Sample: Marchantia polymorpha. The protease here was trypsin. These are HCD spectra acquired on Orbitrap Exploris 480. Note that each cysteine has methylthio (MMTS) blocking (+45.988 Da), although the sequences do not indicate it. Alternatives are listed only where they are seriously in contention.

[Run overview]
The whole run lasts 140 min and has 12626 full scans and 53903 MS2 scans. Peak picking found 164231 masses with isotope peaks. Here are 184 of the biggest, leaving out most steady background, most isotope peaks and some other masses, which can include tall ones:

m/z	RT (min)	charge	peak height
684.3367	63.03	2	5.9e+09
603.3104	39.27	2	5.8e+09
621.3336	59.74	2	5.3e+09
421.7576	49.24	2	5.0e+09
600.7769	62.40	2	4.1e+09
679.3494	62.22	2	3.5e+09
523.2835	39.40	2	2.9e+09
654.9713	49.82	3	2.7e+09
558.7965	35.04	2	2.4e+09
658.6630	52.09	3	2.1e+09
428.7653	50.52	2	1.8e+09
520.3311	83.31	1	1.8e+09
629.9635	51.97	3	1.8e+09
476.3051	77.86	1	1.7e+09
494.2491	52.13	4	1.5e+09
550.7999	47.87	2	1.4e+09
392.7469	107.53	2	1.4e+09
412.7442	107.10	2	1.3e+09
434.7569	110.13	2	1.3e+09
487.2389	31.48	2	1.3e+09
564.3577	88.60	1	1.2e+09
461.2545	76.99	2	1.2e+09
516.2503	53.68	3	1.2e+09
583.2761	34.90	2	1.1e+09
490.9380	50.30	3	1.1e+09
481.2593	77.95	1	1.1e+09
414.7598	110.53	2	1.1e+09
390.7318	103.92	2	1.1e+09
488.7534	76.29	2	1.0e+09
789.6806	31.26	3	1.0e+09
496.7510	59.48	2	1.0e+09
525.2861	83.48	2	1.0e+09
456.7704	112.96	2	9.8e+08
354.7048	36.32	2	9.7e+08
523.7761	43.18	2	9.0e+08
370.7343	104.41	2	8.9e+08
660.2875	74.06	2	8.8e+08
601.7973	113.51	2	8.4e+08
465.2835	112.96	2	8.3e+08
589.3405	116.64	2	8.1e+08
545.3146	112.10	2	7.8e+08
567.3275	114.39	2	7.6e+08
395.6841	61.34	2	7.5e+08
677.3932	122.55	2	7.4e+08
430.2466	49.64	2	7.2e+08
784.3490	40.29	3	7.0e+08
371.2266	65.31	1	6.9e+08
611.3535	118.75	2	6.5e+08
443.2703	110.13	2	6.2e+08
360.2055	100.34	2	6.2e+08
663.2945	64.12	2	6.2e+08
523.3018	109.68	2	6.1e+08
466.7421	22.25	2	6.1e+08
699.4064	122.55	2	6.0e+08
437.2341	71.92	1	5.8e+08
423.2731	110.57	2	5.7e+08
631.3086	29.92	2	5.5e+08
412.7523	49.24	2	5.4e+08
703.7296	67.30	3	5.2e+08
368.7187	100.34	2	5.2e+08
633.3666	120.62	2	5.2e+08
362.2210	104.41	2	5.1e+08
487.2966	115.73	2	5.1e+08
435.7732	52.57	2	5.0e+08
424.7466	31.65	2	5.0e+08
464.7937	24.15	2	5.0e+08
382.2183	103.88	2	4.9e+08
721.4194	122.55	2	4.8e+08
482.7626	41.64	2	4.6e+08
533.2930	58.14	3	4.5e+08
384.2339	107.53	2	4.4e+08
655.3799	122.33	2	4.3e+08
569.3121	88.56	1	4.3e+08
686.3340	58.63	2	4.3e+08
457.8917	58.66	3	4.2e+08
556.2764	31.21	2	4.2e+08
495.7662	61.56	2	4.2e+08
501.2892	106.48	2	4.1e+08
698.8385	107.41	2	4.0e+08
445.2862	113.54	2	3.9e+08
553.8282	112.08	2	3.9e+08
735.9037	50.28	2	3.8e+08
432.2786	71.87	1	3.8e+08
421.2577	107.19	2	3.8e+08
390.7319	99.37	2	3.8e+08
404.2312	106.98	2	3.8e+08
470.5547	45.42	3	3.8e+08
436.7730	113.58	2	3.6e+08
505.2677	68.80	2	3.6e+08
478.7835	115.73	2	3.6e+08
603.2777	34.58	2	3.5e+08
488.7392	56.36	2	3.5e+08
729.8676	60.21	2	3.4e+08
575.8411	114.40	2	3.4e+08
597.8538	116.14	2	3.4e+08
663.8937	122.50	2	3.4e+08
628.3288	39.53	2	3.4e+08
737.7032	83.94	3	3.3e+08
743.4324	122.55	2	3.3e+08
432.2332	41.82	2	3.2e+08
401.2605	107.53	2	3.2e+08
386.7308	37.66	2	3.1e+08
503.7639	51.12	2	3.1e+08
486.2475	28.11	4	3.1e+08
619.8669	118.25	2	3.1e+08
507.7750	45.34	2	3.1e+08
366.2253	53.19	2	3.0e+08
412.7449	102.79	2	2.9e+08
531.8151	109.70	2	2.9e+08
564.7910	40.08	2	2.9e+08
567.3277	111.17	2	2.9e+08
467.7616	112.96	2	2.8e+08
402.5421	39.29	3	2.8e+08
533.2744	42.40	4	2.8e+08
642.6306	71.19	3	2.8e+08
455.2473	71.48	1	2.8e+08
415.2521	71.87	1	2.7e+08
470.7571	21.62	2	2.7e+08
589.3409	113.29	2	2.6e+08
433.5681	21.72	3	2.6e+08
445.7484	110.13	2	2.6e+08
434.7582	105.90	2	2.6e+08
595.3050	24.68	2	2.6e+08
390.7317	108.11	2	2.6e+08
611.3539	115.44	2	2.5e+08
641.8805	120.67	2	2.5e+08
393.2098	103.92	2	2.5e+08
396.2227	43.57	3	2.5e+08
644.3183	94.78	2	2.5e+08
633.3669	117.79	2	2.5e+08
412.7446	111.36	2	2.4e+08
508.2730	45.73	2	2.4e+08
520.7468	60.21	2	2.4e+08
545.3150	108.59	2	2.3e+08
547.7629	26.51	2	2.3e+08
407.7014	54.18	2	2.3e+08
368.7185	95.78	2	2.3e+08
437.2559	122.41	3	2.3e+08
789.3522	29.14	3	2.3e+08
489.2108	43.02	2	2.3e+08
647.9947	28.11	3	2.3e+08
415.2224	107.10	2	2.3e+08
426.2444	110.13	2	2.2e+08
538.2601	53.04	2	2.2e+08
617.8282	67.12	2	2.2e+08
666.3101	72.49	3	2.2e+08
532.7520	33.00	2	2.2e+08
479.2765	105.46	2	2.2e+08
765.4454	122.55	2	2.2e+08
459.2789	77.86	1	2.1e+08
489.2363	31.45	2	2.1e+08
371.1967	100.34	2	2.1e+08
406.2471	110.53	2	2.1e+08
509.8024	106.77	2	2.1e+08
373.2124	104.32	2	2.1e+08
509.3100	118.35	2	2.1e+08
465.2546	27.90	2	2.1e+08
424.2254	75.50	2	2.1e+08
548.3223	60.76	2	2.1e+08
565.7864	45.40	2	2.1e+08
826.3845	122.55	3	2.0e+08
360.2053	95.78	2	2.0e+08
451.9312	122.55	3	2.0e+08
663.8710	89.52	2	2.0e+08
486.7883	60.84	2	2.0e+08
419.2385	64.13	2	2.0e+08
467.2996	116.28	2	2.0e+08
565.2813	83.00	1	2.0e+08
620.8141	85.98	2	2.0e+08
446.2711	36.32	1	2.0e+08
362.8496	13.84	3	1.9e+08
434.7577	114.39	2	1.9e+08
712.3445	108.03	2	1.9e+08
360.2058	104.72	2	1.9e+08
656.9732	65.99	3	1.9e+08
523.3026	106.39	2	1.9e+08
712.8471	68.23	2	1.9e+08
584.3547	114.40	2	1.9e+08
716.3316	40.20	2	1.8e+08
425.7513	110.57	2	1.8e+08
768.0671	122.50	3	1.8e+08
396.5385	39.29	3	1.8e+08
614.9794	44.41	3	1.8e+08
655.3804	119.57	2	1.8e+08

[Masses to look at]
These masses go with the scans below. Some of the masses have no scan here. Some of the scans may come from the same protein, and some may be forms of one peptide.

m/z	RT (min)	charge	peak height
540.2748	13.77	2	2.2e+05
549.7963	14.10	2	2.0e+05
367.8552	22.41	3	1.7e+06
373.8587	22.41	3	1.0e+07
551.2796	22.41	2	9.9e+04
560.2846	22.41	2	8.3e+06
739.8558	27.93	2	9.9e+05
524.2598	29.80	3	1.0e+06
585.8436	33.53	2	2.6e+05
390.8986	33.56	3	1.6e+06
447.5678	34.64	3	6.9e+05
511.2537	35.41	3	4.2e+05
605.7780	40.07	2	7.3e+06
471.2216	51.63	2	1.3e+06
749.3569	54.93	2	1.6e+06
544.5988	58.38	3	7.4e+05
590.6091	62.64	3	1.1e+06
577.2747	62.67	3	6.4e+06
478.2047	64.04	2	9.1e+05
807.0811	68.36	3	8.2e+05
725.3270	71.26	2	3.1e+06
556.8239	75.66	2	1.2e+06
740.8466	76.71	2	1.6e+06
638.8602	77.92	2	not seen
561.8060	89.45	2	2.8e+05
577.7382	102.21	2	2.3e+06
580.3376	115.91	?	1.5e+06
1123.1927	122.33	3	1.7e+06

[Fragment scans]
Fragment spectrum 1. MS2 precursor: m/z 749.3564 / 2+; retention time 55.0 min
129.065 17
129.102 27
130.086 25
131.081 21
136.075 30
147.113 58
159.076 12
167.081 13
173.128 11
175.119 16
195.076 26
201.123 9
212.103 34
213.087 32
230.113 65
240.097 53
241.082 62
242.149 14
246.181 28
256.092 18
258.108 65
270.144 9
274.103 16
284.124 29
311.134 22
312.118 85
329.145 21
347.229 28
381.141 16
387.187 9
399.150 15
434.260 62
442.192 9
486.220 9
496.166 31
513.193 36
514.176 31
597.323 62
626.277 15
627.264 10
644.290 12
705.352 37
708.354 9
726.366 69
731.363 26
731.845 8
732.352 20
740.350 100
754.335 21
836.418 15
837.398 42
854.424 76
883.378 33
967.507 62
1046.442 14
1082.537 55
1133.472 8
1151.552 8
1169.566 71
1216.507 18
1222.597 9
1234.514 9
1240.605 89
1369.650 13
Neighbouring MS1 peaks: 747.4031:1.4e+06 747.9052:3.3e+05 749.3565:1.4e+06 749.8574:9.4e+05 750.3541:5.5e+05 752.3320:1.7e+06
Best candidate: QEASDLQEYSTVK, secure, 99%
Protein: Kinesin motor domain-containing protein (AXG93_3242s1210, A0A176WHD9)
Fragment matches:
- 147.113: y1
- 246.181: y2
- 347.229: y3
- 434.260: y4
- 597.323: y5
- 726.366: y6
- 854.424: y7
- 967.507: y8
- 1082.537: y9
- 1169.566: y10
- 1240.605: y11
- 1369.650: y12
- 258.108: b2
- 329.145: b3
- 644.290: b6
- 129.102: y1-H2O
- 130.086: y1-NH3
- 708.354: y6-H2O
- 836.418: y7-H2O
- 837.398: y7-NH3
- 1151.552: y10-H2O
- 1222.597: y11-H2O
- 240.097: b2-H2O
- 241.082: b2-NH3
- 311.134: b3-H2O
- 312.118: b3-NH3
- 399.150: b4-NH3
- 513.193: b5-H2O
- 514.176: b5-NH3
- 626.277: b6-H2O
- 627.264: b6-NH3
- 754.335: b7-H2O
- 883.378: b8-H2O
- 1046.442: b9-H2O
- 1133.472: b10-H2O
- 1234.514: b11-H2O
- 230.113: a2
- 740.350: precursor-H2O++
- 131.081: int AS-CO
- 159.076: int AS
- 173.128: int TV-CO
- 201.123: int TV
- 242.149: int LQ
- 256.092: int ASD-H2O
- 274.103: int ASD
- 387.187: int ASDL
- 486.220: int DLQE
- 136.075: imm Y

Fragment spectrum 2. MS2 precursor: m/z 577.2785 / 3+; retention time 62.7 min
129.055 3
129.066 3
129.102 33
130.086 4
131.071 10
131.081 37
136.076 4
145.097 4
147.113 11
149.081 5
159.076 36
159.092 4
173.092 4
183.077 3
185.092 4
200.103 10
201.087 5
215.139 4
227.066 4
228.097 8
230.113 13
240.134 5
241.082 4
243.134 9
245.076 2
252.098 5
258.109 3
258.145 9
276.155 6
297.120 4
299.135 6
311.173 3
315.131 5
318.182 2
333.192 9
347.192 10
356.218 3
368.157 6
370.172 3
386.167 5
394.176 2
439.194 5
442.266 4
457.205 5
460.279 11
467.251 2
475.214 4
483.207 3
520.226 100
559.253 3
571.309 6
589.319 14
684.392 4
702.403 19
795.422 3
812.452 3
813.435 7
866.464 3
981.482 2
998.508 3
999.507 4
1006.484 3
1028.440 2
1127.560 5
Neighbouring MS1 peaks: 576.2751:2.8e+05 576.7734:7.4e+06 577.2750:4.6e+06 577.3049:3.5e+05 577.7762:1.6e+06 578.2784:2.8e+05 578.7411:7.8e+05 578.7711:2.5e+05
Best candidate: SAAS(-18.01)SAQEDAQLELAEK, outside chance, 35% or SAASS(-18.01)AQEDAQLELAEK, outside chance, 35% or SAASSAQED(-18.01)AQLELAEK, outside chance, 15%
The peaks do not settle the modification site.
Protein: Kinesin motor domain-containing protein (AXG93_3242s1210, A0A176WHD9)
Fragment matches for the first candidate:
- 147.113: y1
- 276.155: y2
- 347.192: y3
- 460.279: y4
- 589.319: y5
- 702.403: y6
- 159.076: b2
- 230.113: b3
- 299.135: b4
- 386.167: b5
- 457.205: b6
- 129.102: y1-H2O
- 130.086: y1-NH3
- 258.145: y2-H2O
- 442.266: y4-H2O
- 571.309: y5-H2O
- 684.392: y6-H2O
- 812.452: y7-H2O
- 813.435: y7-NH3
- 998.508: y9-H2O
- 999.507: y9-NH3
- 1127.560: y10-H2O
- 368.157: b5-H2O
- 439.194: b6-H2O
- 131.081: a2
- 173.092: int AE-CO
- 183.077: int AE-H2O
- 200.103: int AQ
- 201.087: int AE
- 215.139: int LE-CO
- 227.066: int ED-H2O
- 228.097: int AS(-18.01)S
- 243.134: int LE
- 245.076: int ED
- 258.109: int QE
- 315.131: int DAQ
- 356.218: int LEL

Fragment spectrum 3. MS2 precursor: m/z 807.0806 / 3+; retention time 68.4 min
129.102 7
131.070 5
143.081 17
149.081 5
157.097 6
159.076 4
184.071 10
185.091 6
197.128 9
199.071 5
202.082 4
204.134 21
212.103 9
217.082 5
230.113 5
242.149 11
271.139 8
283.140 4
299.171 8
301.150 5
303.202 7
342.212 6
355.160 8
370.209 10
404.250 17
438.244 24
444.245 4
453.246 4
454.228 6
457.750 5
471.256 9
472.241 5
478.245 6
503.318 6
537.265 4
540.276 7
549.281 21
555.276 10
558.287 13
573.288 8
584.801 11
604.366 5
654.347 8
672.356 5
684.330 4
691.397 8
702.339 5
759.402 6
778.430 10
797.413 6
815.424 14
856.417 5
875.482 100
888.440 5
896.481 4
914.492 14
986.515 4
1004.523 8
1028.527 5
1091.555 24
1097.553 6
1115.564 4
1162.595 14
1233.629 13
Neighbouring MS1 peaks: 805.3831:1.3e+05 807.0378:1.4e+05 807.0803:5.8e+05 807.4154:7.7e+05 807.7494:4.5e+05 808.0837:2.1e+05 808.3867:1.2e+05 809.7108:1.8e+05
Best candidate: AAVGATSSGLVNSAAASEPSSTVTVGK, secure, 99%
Protein: THO complex subunit 2 (AXG93_3818s1490, A0A176VH08)
Fragment matches:
- 204.134: y2
- 303.202: y3
- 404.250: y4
- 503.318: y5
- 604.366: y6
- 691.397: y7
- 778.430: y8
- 875.482: y9
- 438.244: y9++
- 1004.523: y10
- 1091.555: y11
- 1162.595: y12
- 1233.629: y13
- 143.081: b2
- 242.149: b3
- 299.171: b4
- 370.209: b5
- 471.256: b6
- 558.287: b7
- 702.339: b9
- 815.424: b10
- 914.492: b11
- 1028.527: b12
- 1115.564: b13
- 129.102: y1-H2O
- 986.515: y10-H2O
- 573.288: y12-NH3++
- 453.246: b6-H2O
- 540.276: b7-H2O
- 684.330: b9-H2O
- 797.413: b10-H2O
- 896.481: b11-H2O
- 1097.553: b13-H2O
- 342.212: a5
- 157.097: int VG
- 159.076: int SA
- 184.071: int NS-H2O
- 185.091: int PS
- 199.071: int SE-H2O
- 202.082: int NS
- 212.103: int GAT-H2O
- 217.082: int SE
- 230.113: int GAT
- 283.140: int VNS-H2O
- 301.150: int VNS
- 472.241: int PSSTV

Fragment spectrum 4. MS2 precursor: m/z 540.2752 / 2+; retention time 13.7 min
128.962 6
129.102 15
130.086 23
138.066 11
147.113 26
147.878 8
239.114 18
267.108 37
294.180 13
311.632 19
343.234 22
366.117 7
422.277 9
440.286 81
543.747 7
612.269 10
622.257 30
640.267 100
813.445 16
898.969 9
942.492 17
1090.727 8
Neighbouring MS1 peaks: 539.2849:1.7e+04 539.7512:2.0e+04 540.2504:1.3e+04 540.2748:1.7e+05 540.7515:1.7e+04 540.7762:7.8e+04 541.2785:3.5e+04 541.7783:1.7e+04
Best candidate: HENTSAPPVK, secure, 99%
Protein: THO complex subunit 2 (AXG93_3818s1490, A0A176VH08)
Fragment matches:
- 147.113: y1
- 343.234: y3
- 440.286: y4
- 813.445: y8
- 942.492: y9
- 267.108: b2
- 640.267: b6
- 129.102: y1-H2O
- 130.086: y1-NH3
- 422.277: y4-H2O
- 622.257: b6-H2O
- 311.632: b6-H2O++
- 239.114: a2
- 612.269: a6
- 294.180: int PPV

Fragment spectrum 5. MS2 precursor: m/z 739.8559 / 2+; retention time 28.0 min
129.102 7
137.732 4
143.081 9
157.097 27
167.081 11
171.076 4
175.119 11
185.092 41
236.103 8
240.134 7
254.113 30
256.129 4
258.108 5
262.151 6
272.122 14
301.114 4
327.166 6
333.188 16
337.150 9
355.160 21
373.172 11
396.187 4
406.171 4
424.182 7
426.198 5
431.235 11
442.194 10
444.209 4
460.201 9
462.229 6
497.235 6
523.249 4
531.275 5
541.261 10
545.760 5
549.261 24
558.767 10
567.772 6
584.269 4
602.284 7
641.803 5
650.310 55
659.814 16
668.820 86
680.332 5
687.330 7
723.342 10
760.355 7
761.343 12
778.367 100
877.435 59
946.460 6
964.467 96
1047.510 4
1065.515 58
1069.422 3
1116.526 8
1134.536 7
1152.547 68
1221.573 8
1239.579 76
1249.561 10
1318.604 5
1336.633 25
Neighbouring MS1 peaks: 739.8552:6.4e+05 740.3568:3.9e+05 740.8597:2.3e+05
Best candidate: AAPSSTSVQTSEASR, secure, 99%
Protein: THO complex subunit 2 (AXG93_3818s1490, A0A176VH08)
Fragment matches:
- 175.119: y1
- 262.151: y2
- 333.188: y3
- 462.229: y4
- 549.261: y5
- 650.310: y6
- 778.367: y7
- 877.435: y8
- 964.467: y9
- 1065.515: y10
- 1152.547: y11
- 1239.579: y12
- 1336.633: y13
- 668.820: y13++
- 143.081: b2
- 240.134: b3
- 327.166: b4
- 760.355: y7-H2O
- 761.343: y7-NH3
- 946.460: y9-H2O
- 1047.510: y10-H2O
- 1134.536: y11-H2O
- 567.772: y11-H2O++
- 1221.573: y12-H2O
- 659.814: y13-H2O++
- 396.187: b5-H2O
- 497.235: b6-H2O
- 584.269: b7-H2O
- 157.097: int PS-CO
- 167.081: int PS-H2O
- 185.092: int PS
- 254.113: int PSS-H2O
- 256.129: int APS
- 272.122: int PSS
- 373.172: int PSST
- 460.201: int PSSTS

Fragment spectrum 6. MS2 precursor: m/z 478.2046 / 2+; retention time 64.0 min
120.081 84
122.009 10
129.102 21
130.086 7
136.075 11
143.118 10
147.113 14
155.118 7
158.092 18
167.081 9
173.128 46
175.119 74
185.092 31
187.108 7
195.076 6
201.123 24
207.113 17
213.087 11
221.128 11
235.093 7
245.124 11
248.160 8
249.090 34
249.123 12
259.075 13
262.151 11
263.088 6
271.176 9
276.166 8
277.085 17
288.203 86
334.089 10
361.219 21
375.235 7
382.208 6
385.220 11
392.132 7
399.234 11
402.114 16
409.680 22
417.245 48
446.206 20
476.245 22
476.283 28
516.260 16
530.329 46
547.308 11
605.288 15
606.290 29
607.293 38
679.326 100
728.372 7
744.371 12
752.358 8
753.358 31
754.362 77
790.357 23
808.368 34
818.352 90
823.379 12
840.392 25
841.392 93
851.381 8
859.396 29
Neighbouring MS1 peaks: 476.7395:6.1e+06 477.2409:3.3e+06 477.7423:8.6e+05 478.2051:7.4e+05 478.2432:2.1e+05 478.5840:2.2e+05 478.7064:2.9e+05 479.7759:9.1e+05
Best candidate: M(+15.99)ECLELR, secure, 98%
Protein: Kinesin motor domain-containing protein (AXG93_3242s1210, A0A176WHD9)
Fragment matches:
- 175.119: y1
- 288.203: y2
- 417.245: y3
- 530.329: y4
- 679.326: y5
- 808.368: y6
- 277.085: b2
- 158.092: y1-NH3
- 271.176: y2-NH3
- 399.234: y3-H2O
- 790.357: y6-H2O
- 213.087: b2-CH4SO
- 259.075: b2-H2O
- 249.090: a2
- 446.206: precursor-CH4SO++
- 392.132: int ECL
Further peaks fit a co-eluting peptide: LSFEDVSR, 2+, precursor 476.74. Ions: b2 201.123, y2 262.151, y3 361.219, y4 476.245, y5 605.288, y6 752.358

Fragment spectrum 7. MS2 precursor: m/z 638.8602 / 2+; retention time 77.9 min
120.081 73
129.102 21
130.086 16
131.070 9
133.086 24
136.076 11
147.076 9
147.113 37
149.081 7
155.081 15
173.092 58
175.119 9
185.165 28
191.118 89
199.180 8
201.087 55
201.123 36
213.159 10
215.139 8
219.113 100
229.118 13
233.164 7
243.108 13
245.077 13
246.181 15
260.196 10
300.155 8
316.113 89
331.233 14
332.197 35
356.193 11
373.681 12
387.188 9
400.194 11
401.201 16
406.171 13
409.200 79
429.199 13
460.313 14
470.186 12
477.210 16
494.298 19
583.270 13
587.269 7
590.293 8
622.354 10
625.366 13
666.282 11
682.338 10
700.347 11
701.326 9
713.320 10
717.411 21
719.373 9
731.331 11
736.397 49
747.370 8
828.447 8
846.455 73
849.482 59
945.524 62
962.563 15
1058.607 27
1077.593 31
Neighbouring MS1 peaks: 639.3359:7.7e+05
Best candidate: AFLVEEQTIVK, secure, 99%
Protein: 60S ribosomal protein L34 (AXG93_1593s1540, A0A176WNY9)
Fragment matches:
- 147.113: y1
- 246.181: y2
- 460.313: y4
- 717.411: y6
- 846.455: y7
- 945.524: y8
- 1058.607: y9
- 219.113: b2
- 332.197: b3
- 129.102: y1-H2O
- 130.086: y1-NH3
- 828.447: y7-H2O
- 191.118: a2
- 120.081: imm F

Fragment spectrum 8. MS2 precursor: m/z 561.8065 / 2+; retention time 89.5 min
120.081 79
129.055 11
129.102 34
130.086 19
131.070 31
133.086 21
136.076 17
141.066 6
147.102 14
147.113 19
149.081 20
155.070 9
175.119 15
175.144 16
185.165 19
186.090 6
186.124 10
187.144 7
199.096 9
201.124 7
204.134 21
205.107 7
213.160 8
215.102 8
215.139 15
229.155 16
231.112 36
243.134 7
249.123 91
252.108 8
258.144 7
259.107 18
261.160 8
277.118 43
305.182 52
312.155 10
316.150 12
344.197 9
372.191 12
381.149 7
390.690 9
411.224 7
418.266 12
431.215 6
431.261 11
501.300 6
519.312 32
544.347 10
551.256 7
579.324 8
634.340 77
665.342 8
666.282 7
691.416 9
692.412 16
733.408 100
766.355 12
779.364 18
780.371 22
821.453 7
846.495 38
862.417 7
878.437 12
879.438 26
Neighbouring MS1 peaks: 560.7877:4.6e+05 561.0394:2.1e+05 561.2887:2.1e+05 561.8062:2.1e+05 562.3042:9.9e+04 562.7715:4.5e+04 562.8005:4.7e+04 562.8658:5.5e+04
Best candidate: not identified

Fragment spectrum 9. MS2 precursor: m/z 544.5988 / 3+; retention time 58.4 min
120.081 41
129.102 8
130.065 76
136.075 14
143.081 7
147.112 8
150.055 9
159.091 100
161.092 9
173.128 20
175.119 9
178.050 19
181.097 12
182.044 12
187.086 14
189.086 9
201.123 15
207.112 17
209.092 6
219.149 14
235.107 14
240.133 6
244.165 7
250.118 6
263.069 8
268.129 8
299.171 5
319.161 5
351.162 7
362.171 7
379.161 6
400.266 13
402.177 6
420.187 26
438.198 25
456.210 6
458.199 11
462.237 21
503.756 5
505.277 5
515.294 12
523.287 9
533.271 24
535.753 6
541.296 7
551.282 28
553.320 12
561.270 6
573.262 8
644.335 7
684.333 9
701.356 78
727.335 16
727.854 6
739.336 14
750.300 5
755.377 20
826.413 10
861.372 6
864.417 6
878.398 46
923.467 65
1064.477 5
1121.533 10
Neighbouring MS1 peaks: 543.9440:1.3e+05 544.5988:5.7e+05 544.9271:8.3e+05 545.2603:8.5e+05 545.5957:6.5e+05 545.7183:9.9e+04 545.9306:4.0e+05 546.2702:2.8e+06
Best candidate: ISFVDM(+15.99)PASDQHLR, secure, 99%
Protein: Kinesin motor domain-containing protein (AXG93_3242s1210, A0A176WHD9)
Fragment matches:
- 175.119: y1
- 553.320: y4
- 755.377: y6
- 826.413: y7
- 923.467: y8
- 462.237: y8++
- 535.753: y9++
- 201.123: b2
- 503.756: y9-CH4SO++
- 1121.533: y10-CH4SO
- 173.128: a2
- 362.171: int FVD
- 120.081: imm F

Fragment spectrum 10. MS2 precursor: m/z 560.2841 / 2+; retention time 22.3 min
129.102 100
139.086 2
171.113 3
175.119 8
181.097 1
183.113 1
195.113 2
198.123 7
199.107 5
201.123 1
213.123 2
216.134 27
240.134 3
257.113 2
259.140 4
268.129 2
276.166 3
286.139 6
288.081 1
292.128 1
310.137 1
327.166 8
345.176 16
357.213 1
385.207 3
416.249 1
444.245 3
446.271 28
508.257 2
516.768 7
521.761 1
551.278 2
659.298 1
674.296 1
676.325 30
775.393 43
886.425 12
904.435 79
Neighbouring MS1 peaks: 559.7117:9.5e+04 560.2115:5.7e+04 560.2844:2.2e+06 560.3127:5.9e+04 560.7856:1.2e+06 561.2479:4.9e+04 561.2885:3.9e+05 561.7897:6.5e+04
Best candidate: SKEVDDGITR, secure, 99%
Protein: Kinesin motor domain-containing protein (AXG93_3242s1210, A0A176WHD9)
Fragment matches:
- 175.119: y1
- 276.166: y2
- 446.271: y4
- 676.325: y6
- 775.393: y7
- 904.435: y8
- 516.768: y9++
- 216.134: b2
- 345.176: b3
- 444.245: b4
- 674.296: b6
- 259.140: y2-NH3
- 659.298: y6-NH3
- 886.425: y8-H2O
- 508.257: y9-NH3++
- 198.123: b2-H2O
- 199.107: b2-NH3
- 327.166: b3-H2O
- 416.249: a4
- 551.278: precursor-H2O++
- 171.113: int GI
- 286.139: int DGI
- 288.081: int DDG
- 357.213: int KEV

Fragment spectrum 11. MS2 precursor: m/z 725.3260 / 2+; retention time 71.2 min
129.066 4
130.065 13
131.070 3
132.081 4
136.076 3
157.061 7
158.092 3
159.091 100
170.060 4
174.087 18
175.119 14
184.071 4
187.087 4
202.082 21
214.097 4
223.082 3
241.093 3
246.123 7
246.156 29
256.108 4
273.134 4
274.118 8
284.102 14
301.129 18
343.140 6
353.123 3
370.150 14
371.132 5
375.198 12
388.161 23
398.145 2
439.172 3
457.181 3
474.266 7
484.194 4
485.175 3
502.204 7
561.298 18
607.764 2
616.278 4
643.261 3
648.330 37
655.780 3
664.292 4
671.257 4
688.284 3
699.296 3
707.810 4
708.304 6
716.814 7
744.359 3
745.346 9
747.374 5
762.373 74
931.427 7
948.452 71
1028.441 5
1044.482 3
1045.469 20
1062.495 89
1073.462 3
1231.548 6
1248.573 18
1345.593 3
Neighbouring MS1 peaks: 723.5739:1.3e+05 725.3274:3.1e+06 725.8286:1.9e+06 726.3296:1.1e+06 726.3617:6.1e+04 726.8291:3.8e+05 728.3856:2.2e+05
Best candidate: NSWNWNSSVEAR, secure, 99%
Protein: Kinesin motor domain-containing protein (AXG93_3242s1210, A0A176WHD9)
Fragment matches:
- 175.119: y1
- 246.156: y2
- 375.198: y3
- 474.266: y4
- 561.298: y5
- 648.330: y6
- 762.373: y7
- 948.452: y8
- 1062.495: y9
- 1248.573: y10
- 202.082: b2
- 388.161: b3
- 502.204: b4
- 688.284: b5
- 158.092: y1-NH3
- 744.359: y7-H2O
- 745.346: y7-NH3
- 931.427: y8-NH3
- 1044.482: y9-H2O
- 1045.469: y9-NH3
- 1231.548: y10-NH3
- 616.278: y10-NH3++
- 184.071: b2-H2O
- 370.150: b3-H2O
- 371.132: b3-NH3
- 484.194: b4-H2O
- 485.175: b4-NH3
- 671.257: b5-NH3
- 174.087: a2
- 716.814: precursor-NH3++
- 246.123: int SW-CO
- 256.108: int SW-H2O
- 273.134: int WN-CO
- 274.118: int SW
- 301.129: int WN
- 159.091: imm W

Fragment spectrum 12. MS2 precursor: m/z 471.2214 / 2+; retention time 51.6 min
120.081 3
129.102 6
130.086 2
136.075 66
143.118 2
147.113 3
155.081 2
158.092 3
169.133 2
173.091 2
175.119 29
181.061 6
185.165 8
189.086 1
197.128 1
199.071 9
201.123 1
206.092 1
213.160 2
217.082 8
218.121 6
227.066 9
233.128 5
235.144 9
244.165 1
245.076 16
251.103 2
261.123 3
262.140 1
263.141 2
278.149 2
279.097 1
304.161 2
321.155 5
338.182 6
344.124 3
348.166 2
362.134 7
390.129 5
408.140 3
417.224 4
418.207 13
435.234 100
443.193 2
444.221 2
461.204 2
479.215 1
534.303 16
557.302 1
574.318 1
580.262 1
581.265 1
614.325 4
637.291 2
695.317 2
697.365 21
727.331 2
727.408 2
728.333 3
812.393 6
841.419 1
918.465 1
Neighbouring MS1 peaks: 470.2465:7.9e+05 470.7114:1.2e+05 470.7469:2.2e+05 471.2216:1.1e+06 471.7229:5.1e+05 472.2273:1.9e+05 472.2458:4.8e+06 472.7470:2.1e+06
Best candidate: EDYVPYR, secure, 99%
Protein: Kinesin motor domain-containing protein (AXG93_3242s1210, A0A176WHD9)
Fragment matches:
- 175.119: y1
- 338.182: y2
- 435.234: y3
- 534.303: y4
- 697.365: y5
- 812.393: y6
- 245.076: b2
- 408.140: b3
- 158.092: y1-NH3
- 321.155: y2-NH3
- 417.224: y3-H2O
- 418.207: y3-NH3
- 227.066: b2-H2O
- 390.129: b3-H2O
- 217.082: a2
- 169.133: int VP-CO
- 197.128: int VP
- 233.128: int PY-CO
- 251.103: int DY-CO
- 261.123: int PY
- 279.097: int DY
- 136.075: imm Y

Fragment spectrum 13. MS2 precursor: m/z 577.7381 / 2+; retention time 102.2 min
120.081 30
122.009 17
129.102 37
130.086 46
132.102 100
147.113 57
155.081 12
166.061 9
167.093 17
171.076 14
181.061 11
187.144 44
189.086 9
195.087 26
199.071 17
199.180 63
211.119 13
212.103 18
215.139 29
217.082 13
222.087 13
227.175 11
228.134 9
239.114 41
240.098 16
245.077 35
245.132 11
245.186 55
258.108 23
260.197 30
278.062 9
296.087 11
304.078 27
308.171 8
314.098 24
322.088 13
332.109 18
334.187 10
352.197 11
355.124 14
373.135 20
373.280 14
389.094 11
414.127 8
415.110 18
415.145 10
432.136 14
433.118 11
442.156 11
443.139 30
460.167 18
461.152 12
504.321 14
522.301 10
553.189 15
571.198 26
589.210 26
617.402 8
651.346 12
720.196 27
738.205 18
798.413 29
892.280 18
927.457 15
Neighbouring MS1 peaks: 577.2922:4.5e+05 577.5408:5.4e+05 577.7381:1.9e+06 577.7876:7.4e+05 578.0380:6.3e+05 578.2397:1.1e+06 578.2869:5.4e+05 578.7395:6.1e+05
Best candidate: ESDEQCATLL, secure, 99%
Protein: Kinesin motor domain-containing protein (AXG93_3242s1210, A0A176WHD9)
Fragment matches:
- 132.102: y1
- 245.186: y2
- 217.082: b2
- 332.109: b3
- 461.152: b4
- 589.210: b5
- 738.205: b6
- 227.175: y2-H2O
- 199.071: b2-H2O
- 314.098: b3-H2O
- 443.139: b4-H2O
- 571.198: b5-H2O
- 720.196: b6-H2O
- 892.280: b8-H2O
- 189.086: a2
- 304.078: int CAT-H2O
- 322.088: int CAT
- 355.124: int DEQ-H2O
- 373.135: int DEQ
- 460.167: int SDEQ

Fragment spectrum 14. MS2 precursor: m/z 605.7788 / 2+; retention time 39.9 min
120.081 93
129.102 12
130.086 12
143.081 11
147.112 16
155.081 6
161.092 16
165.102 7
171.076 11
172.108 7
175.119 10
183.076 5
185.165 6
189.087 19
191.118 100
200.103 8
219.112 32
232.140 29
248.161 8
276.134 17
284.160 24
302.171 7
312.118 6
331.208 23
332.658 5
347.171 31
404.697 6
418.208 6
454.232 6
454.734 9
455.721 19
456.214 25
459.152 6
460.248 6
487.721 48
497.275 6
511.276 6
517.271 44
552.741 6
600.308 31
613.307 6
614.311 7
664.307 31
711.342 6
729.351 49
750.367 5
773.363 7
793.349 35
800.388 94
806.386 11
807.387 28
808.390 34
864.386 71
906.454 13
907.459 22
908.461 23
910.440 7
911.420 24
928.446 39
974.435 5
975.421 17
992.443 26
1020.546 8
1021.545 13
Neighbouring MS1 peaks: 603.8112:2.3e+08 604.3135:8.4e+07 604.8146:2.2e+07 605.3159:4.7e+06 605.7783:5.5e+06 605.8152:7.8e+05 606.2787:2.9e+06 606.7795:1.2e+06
Best candidate: AFQAEM(+15.99)GEVGR, secure, 99%
Protein: Kinesin motor domain-containing protein (AXG93_3242s1210, A0A176WHD9)
Fragment matches:
- 175.119: y1
- 232.140: y2
- 331.208: y3
- 460.248: y4
- 517.271: y5
- 664.307: y6
- 332.658: y6++
- 793.349: y7
- 864.386: y8
- 992.443: y9
- 219.112: b2
- 347.171: b3
- 418.208: b4
- 600.308: y6-CH4SO
- 729.351: y7-CH4SO
- 800.388: y8-CH4SO
- 928.446: y9-CH4SO
- 974.435: y9-H2O
- 975.421: y9-NH3
- 487.721: y9-H2O++
- 191.118: a2
- 172.108: int QA-CO
- 200.103: int QA
- 276.134: int FQ
- 120.081: imm F

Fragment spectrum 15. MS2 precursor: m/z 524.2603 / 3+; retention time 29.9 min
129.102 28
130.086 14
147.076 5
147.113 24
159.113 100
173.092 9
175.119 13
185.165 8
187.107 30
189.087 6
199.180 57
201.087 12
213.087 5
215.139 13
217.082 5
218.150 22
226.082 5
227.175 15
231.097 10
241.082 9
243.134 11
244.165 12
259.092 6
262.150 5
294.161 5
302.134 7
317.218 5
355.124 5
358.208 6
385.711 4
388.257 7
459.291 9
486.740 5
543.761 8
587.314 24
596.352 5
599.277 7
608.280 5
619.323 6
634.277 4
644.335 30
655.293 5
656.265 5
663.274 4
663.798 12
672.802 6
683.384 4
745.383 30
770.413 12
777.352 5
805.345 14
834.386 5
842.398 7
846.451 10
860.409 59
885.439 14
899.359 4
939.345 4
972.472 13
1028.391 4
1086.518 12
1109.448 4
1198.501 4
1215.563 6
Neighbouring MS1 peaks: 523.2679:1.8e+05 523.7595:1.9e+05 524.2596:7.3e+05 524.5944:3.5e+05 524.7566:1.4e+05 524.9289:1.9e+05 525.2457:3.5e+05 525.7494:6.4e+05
Best candidate: ILEENSDSSHAAVAK, secure, 99%
Protein: THO complex subunit 2 (AXG93_3818s1490, A0A176VH08)
Fragment matches:
- 147.113: y1
- 218.150: y2
- 317.218: y3
- 159.113: y3++
- 388.257: y4
- 459.291: y5
- 596.352: y6
- 683.384: y7
- 770.413: y8
- 385.711: y8++
- 885.439: y9
- 972.472: y10
- 486.740: y10++
- 1086.518: y11
- 543.761: y11++
- 1215.563: y12
- 608.280: y12++
- 672.802: y13++
- 227.175: b2
- 129.102: y1-H2O
- 130.086: y1-NH3
- 599.277: y12-H2O++
- 663.798: y13-H2O++
- 199.180: a2
- 215.139: int LE-CO
- 231.097: int EE-CO
- 241.082: int EE-H2O
- 243.134: int LE
- 259.092: int EE

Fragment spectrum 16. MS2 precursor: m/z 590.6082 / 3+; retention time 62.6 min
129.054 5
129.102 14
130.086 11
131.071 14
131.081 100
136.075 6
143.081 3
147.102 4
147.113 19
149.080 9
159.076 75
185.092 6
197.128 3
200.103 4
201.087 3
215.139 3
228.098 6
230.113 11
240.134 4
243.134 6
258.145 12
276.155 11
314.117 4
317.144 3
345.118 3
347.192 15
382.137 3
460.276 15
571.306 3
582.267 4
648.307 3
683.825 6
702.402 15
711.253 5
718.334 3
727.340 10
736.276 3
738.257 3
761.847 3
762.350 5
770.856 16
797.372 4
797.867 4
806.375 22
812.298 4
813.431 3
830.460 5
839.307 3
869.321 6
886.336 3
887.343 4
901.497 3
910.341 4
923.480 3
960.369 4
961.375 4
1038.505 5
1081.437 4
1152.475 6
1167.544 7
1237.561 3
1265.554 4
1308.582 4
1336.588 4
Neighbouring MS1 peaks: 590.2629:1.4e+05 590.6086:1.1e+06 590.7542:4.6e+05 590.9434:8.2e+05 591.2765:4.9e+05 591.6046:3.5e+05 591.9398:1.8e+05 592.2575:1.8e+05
Best candidate: SAASSAQEDAQLELAEK plus a sodium ion in place of a proton (+21.982 Da), site not determined, probable, 90%
Protein: Kinesin motor domain-containing protein (AXG93_3242s1210, A0A176WHD9)
Fragment matches:
- 147.113: y1
- 276.155: y2
- 347.192: y3
- 460.276: y4
- 702.402: y6
- 830.460: y7
- 901.497: y8
- 1038.505: y9
- 1167.544: y10
- 648.307: y11++
- 683.825: y12++
- 727.340: y13++
- 770.856: y14++
- 806.375: y15++
- 159.076: b2
- 230.113: b3
- 317.144: b4
- 869.321: b9
- 129.102: y1-H2O
- 130.086: y1-NH3
- 258.145: y2-H2O
- 571.306: y5-H2O
- 813.431: y7-NH3
- 718.334: y13-H2O++
- 761.847: y14-H2O++
- 762.350: y14-NH3++
- 797.372: y15-H2O++
- 797.867: y15-NH3++
- 131.081: a2
- 143.081: int AA
- 200.103: int AQ
- 201.087: int AE
- 215.139: int LE-CO
- 243.134: int LE

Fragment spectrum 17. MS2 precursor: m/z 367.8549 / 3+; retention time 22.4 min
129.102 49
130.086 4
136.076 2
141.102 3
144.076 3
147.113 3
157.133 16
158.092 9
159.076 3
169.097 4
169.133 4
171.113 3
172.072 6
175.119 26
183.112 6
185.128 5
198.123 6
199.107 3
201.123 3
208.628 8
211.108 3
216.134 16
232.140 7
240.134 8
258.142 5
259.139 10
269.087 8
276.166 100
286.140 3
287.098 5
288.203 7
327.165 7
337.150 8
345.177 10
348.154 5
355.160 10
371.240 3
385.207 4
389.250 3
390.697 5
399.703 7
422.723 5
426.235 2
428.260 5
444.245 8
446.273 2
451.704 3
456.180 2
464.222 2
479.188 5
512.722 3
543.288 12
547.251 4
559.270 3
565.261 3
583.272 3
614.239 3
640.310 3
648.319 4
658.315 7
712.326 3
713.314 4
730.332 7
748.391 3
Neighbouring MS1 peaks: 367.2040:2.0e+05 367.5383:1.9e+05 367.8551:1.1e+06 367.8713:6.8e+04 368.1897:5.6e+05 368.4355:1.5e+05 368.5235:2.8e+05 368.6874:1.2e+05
Against scan 10, the neutral mass is about 18.01 Da lighter. Shared peaks include that scan's b2, b3, b4, y1, y2 and y4. Moved by the same mass: that scan's y6 to 658.315.
Best candidate: SKEVDD(-18.01)GITR, probable, 85%
Protein: Kinesin motor domain-containing protein (AXG93_3242s1210, A0A176WHD9)
Fragment matches:
- 175.119: y1
- 276.166: y2
- 389.250: y3
- 446.273: y4
- 543.288: y5
- 658.315: y6
- 216.134: b2
- 345.177: b3
- 444.245: b4
- 559.270: b5
- 713.314: b7
- 464.222: b9++
- 158.092: y1-NH3
- 259.139: y2-NH3
- 371.240: y3-H2O
- 428.260: y4-H2O
- 640.310: y6-H2O
- 198.123: b2-H2O
- 199.107: b2-NH3
- 327.165: b3-H2O
- 426.235: b4-H2O
- 348.154: b7-H2O++
- 171.113: int GI
- 240.134: int KE-H2O
- 258.142: int KE

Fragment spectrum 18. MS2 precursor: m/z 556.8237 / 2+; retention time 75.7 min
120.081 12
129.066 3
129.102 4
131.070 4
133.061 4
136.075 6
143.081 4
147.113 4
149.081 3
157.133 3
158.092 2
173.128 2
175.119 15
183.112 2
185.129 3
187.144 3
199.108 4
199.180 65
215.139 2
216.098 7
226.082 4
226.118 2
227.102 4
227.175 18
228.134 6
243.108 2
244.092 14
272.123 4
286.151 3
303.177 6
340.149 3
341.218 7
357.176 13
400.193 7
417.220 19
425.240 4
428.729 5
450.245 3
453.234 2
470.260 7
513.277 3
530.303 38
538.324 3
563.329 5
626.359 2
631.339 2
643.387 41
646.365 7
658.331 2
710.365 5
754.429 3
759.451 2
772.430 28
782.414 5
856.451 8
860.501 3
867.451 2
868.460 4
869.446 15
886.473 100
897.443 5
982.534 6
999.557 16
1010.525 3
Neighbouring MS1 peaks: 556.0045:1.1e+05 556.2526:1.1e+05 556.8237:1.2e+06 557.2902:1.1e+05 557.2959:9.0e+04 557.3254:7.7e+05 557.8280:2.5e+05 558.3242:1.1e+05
Best candidate: LLNELLNQR, secure, 99%
Protein: Kinesin motor domain-containing protein (AXG93_3242s1210, A0A176WHD9)
Fragment matches:
- 175.119: y1
- 303.177: y2
- 417.220: y3
- 530.303: y4
- 643.387: y5
- 772.430: y6
- 886.473: y7
- 999.557: y8
- 227.175: b2
- 341.218: b3
- 470.260: b4
- 158.092: y1-NH3
- 286.151: y2-NH3
- 400.193: y3-NH3
- 513.277: y4-NH3
- 626.359: y5-NH3
- 868.460: y7-H2O
- 869.446: y7-NH3
- 982.534: y8-NH3
- 453.234: b4-NH3
- 199.180: a2
- 216.098: int NE-CO
- 226.082: int NE-H2O
- 228.134: int LN
- 243.108: int NQ
- 244.092: int NE
- 357.176: int LNE

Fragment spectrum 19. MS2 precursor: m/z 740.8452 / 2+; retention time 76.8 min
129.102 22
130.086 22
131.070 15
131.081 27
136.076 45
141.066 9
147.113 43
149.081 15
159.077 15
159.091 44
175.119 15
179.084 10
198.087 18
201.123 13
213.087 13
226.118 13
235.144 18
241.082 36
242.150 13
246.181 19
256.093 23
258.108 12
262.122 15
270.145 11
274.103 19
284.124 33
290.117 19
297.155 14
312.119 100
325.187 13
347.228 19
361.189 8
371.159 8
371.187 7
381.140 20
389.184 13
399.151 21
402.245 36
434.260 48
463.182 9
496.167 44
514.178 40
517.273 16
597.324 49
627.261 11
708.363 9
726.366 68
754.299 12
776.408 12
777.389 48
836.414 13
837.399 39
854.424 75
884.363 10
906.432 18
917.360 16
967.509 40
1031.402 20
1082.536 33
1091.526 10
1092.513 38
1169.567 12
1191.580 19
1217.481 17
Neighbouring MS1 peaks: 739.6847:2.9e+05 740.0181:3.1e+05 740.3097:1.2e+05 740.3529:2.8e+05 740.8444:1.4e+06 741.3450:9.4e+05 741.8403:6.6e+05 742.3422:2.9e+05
Against scan 1, this peptide measures about 17.02 Da lighter. Shared peaks include that scan's y3, y4, y5, y6, y7, y8, y9 and y10. Shifted by that mass: that scan's b2 to 241.082, b3 to 312.119, b6 to 627.261.
Best candidate: (-17.03)-QEASDLQEYSTVK, secure, 99%
Protein: Kinesin motor domain-containing protein (AXG93_3242s1210, A0A176WHD9)
Fragment matches:
- 147.113: y1
- 246.181: y2
- 347.228: y3
- 434.260: y4
- 597.324: y5
- 726.366: y6
- 854.424: y7
- 967.509: y8
- 1082.536: y9
- 1169.567: y10
- 241.082: b2
- 312.119: b3
- 399.151: b4
- 514.178: b5
- 627.261: b6
- 884.363: b8
- 129.102: y1-H2O
- 130.086: y1-NH3
- 836.414: y7-H2O
- 837.399: y7-NH3
- 381.140: b4-H2O
- 496.167: b5-H2O
- 213.087: a2
- 284.124: a3
- 131.081: int AS-CO
- 141.066: int AS-H2O
- 159.077: int AS
- 201.123: int TV
- 242.150: int LQ
- 256.093: int ASD-H2O
- 258.108: int QE
- 274.103: int ASD
- 136.076: imm Y

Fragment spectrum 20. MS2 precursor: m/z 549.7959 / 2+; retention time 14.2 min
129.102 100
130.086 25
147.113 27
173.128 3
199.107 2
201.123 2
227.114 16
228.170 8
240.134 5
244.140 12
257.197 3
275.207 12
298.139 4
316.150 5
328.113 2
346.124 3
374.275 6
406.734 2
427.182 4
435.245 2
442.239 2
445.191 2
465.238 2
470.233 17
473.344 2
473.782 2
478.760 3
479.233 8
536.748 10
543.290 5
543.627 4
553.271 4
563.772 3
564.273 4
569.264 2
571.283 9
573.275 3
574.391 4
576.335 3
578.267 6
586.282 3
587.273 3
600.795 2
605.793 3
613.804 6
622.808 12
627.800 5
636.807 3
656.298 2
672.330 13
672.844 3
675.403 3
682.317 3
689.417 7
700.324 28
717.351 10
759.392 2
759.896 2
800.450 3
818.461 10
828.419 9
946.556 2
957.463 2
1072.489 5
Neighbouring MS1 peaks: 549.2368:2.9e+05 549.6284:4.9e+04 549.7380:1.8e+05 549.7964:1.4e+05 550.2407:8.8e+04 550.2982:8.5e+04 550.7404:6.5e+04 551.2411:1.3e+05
Best candidate: AASGHVATTGVK, probable, 90%
Protein: THO complex subunit 2 (AXG93_3818s1490, A0A176VH08)
Fragment matches:
- 147.113: y1
- 576.335: y6
- 675.403: y7
- 406.734: y8++
- 435.245: y9++
- 478.760: y10++
- 129.102: y1-H2O
- 130.086: y1-NH3
- 228.170: y2-H2O
Further peaks fit a co-eluting peptide: SRPETEKEDTVVKK, 3+, precursor 549.29. Ions: b2 244.140, y2 275.207, y3 374.275, b4 470.233, y4 473.344, b5 571.283, y5 574.391, y6 689.417, b6 700.324, y7 818.461, b7 828.419, y8 946.556, b8 957.463, b9 1072.489

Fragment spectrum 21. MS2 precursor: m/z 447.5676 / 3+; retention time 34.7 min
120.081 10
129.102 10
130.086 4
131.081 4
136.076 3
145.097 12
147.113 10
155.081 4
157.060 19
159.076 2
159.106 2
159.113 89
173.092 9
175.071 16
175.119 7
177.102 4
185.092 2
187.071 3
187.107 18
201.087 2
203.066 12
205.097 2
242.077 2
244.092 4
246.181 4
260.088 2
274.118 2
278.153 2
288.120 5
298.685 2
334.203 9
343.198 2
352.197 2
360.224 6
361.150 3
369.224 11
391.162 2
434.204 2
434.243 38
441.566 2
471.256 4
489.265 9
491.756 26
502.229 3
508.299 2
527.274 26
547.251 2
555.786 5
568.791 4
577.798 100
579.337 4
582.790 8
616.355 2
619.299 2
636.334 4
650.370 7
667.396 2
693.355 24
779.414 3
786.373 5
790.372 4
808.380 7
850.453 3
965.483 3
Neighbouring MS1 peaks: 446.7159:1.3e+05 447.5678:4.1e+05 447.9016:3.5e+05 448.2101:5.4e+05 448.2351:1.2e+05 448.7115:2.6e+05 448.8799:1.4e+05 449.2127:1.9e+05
Best candidate: SVTADAEAARPPR, secure, 99%
Protein: THO complex subunit 2 (AXG93_3818s1490, A0A176VH08)
Fragment matches:
- 175.119: y1
- 369.224: y3
- 298.685: y5++
- 667.396: y6
- 334.203: y6++
- 434.243: y8++
- 491.756: y9++
- 527.274: y10++
- 577.798: y11++
- 187.107: b2
- 352.197: y3-NH3
- 508.299: y4-NH3
- 579.337: y5-NH3
- 650.370: y6-NH3
- 779.414: y7-NH3
- 850.453: y8-NH3
- 965.483: y9-NH3
- 568.791: y11-H2O++
- 159.113: a2
- 441.566: precursor-H2O+++
- 145.097: int TA-CO
- 155.081: int TA-H2O
- 159.076: int AD-CO
- 173.092: int TA
- 187.071: int AD
- 201.087: int AE
- 288.120: int TAD
Further peaks fit a co-eluting peptide: SDGFENVK, 2+, precursor 448.21. Ions: y1 147.113, b2 203.066, y2 246.181, b3 260.088, y3 360.224, y4 489.265, y5 636.334, y6 693.355, y7 808.380

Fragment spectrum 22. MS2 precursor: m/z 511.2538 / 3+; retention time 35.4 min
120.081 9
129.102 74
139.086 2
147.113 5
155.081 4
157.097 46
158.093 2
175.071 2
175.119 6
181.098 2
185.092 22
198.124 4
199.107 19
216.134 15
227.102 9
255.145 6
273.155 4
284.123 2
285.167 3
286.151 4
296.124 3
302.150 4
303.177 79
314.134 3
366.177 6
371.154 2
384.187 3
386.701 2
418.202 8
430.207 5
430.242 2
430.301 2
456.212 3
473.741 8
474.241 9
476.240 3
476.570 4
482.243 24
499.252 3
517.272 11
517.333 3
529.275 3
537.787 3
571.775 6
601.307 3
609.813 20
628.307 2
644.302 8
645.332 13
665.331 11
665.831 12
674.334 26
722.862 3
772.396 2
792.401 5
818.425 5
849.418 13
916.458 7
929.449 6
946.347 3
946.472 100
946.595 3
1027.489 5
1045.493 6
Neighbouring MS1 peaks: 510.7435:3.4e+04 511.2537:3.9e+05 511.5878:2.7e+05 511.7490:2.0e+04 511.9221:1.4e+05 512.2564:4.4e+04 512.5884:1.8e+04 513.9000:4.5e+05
Best candidate: SPEGSKPGFQVDQR, secure, 99%
Protein: CAP-Gly domain-containing protein (Mp_7g05910, A0AAF6BWL1)
Fragment matches:
- 175.119: y1
- 303.177: y2
- 418.202: y3
- 517.272: y4
- 645.332: y5
- 792.401: y6
- 849.418: y7
- 946.472: y8
- 473.741: y8++
- 537.787: y9++
- 609.813: y11++
- 674.334: y12++
- 722.862: y13++
- 482.243: y13+++
- 185.092: b2
- 314.134: b3
- 371.154: b4
- 158.093: y1-NH3
- 285.167: y2-H2O
- 286.151: y2-NH3
- 628.307: y5-NH3
- 929.449: y8-NH3
- 529.275: y9-NH3++
- 296.124: b3-H2O
- 157.097: a2
- 155.081: int PG
- 198.124: int SK-H2O
- 199.107: int PE-CO
- 216.134: int SK
- 227.102: int PE
- 255.145: int GSK-H2O
- 273.155: int GSK
- 284.123: int PEG
- 302.150: int PGF
- 430.207: int PGFQ
- 430.242: int KPGF
- 499.252: int PEGSK
- 644.302: int PGFQVD
- 120.081: imm F
- 474.241: y8++ M+1

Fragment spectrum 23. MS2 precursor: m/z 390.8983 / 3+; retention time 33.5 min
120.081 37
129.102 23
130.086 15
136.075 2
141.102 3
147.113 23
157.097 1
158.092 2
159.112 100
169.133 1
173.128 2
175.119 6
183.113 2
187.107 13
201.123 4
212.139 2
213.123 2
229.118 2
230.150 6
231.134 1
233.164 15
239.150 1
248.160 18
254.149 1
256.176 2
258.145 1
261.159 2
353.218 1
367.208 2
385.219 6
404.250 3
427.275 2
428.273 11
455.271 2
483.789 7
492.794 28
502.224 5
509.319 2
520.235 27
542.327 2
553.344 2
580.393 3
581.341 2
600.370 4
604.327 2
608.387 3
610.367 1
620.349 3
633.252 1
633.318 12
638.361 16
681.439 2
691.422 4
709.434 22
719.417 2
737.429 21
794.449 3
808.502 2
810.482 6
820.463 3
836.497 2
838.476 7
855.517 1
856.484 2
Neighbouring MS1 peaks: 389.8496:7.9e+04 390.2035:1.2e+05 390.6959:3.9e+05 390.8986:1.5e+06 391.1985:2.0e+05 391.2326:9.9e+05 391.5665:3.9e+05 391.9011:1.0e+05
Best candidate: SVEVRPVGVTK, secure, 99%
Protein: alpha,alpha-trehalose-phosphate synthase (UDP-forming) (AXG93_4295s1380, A0A176WC08)
Fragment matches:
- 147.113: y1
- 248.160: y2
- 404.250: y4
- 600.370: y6
- 428.273: y8++
- 492.794: y9++
- 542.327: y10++
- 187.107: b2
- 129.102: y1-H2O
- 130.086: y1-NH3
- 230.150: y2-H2O
- 231.134: y2-NH3
- 483.789: y9-H2O++
- 159.112: a2
- 157.097: int VG
- 173.128: int VT-CO
- 183.113: int VT-H2O
- 201.123: int VT
- 229.118: int VE
- 254.149: int PVG
- 256.176: int VR
- 258.145: int GVT
- 353.218: int PVGV
- 367.208: int EVR-H2O
- 385.219: int EVR

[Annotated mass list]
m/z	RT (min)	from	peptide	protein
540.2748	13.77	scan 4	HENTSAPPVK	THO complex subunit 2 (A0A176VH08)
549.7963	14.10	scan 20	AASGHVATTGVK	THO complex subunit 2 (A0A176VH08)
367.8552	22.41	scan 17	SKEVDD(-18.01)GITR	Kinesin motor domain-containing protein (A0A176WHD9)
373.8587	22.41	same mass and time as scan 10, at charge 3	SKEVDDGITR	Kinesin motor domain-containing protein (A0A176WHD9)
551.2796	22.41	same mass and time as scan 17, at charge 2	SKEVDD(-18.01)GITR	Kinesin motor domain-containing protein (A0A176WHD9)
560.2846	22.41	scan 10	SKEVDDGITR	Kinesin motor domain-containing protein (A0A176WHD9)
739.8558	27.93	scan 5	AAPSSTSVQTSEASR	THO complex subunit 2 (A0A176VH08)
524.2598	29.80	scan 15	ILEENSDSSHAAVAK	THO complex subunit 2 (A0A176VH08)
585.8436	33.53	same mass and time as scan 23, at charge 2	SVEVRPVGVTK	alpha,alpha-trehalose-phosphate synthase (UDP-forming) (A0A176WC08)
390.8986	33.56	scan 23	SVEVRPVGVTK	alpha,alpha-trehalose-phosphate synthase (UDP-forming) (A0A176WC08)
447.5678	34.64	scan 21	SVTADAEAARPPR	THO complex subunit 2 (A0A176VH08)
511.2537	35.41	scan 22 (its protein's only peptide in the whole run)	SPEGSKPGFQVDQR	CAP-Gly domain-containing protein (A0AAF6BWL1) (rests on one peptide)
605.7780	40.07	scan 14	AFQAEM(+15.99)GEVGR	Kinesin motor domain-containing protein (A0A176WHD9)
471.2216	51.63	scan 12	EDYVPYR	Kinesin motor domain-containing protein (A0A176WHD9)
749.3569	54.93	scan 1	QEASDLQEYSTVK	Kinesin motor domain-containing protein (A0A176WHD9)
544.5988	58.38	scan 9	ISFVDM(+15.99)PASDQHLR	Kinesin motor domain-containing protein (A0A176WHD9)
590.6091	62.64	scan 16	SAASSAQEDAQLELAEK with a sodium ion in place of a proton (+21.982 Da); the site is not settled	Kinesin motor domain-containing protein (A0A176WHD9)
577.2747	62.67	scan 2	SAAS(-18.01)SAQEDAQLELAEK (site uncertain)	Kinesin motor domain-containing protein (A0A176WHD9)
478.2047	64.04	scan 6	M(+15.99)ECLELR	Kinesin motor domain-containing protein (A0A176WHD9)
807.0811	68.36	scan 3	AAVGATSSGLVNSAAASEPSSTVTVGK	THO complex subunit 2 (A0A176VH08)
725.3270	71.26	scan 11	NSWNWNSSVEAR	Kinesin motor domain-containing protein (A0A176WHD9)
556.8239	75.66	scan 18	LLNELLNQR	Kinesin motor domain-containing protein (A0A176WHD9)
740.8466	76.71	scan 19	(-17.03)-QEASDLQEYSTVK	Kinesin motor domain-containing protein (A0A176WHD9)
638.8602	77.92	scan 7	AFLVEEQTIVK	60S ribosomal protein L34 (A0A176WNY9)
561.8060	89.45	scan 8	unknown	-
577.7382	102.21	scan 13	ESDEQCATLL	Kinesin motor domain-containing protein (A0A176WHD9)
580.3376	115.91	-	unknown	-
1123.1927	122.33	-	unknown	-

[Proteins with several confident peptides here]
- Scans 1, 2, 6, 9, 10, 11, 12, 13, 14, 16, 17, 18 and 19: 10 peptides of Kinesin motor domain-containing protein (AXG93_3242s1210, A0A176WHD9). These scans cover residues 17-28, 100-119, 158-166, 319-329, 391-404, 423-429, 477-493, 513-522 and 534-543 of its 1271 residues.
- Scans 3, 4, 5, 15, 20 and 21: 6 peptides of THO complex subunit 2 (AXG93_3818s1490, A0A176VH08). These scans cover residues 966-980, 1236-1262, 1297-1306, 1361-1372, 1384-1396 and 1426-1440 of its 1978 residues.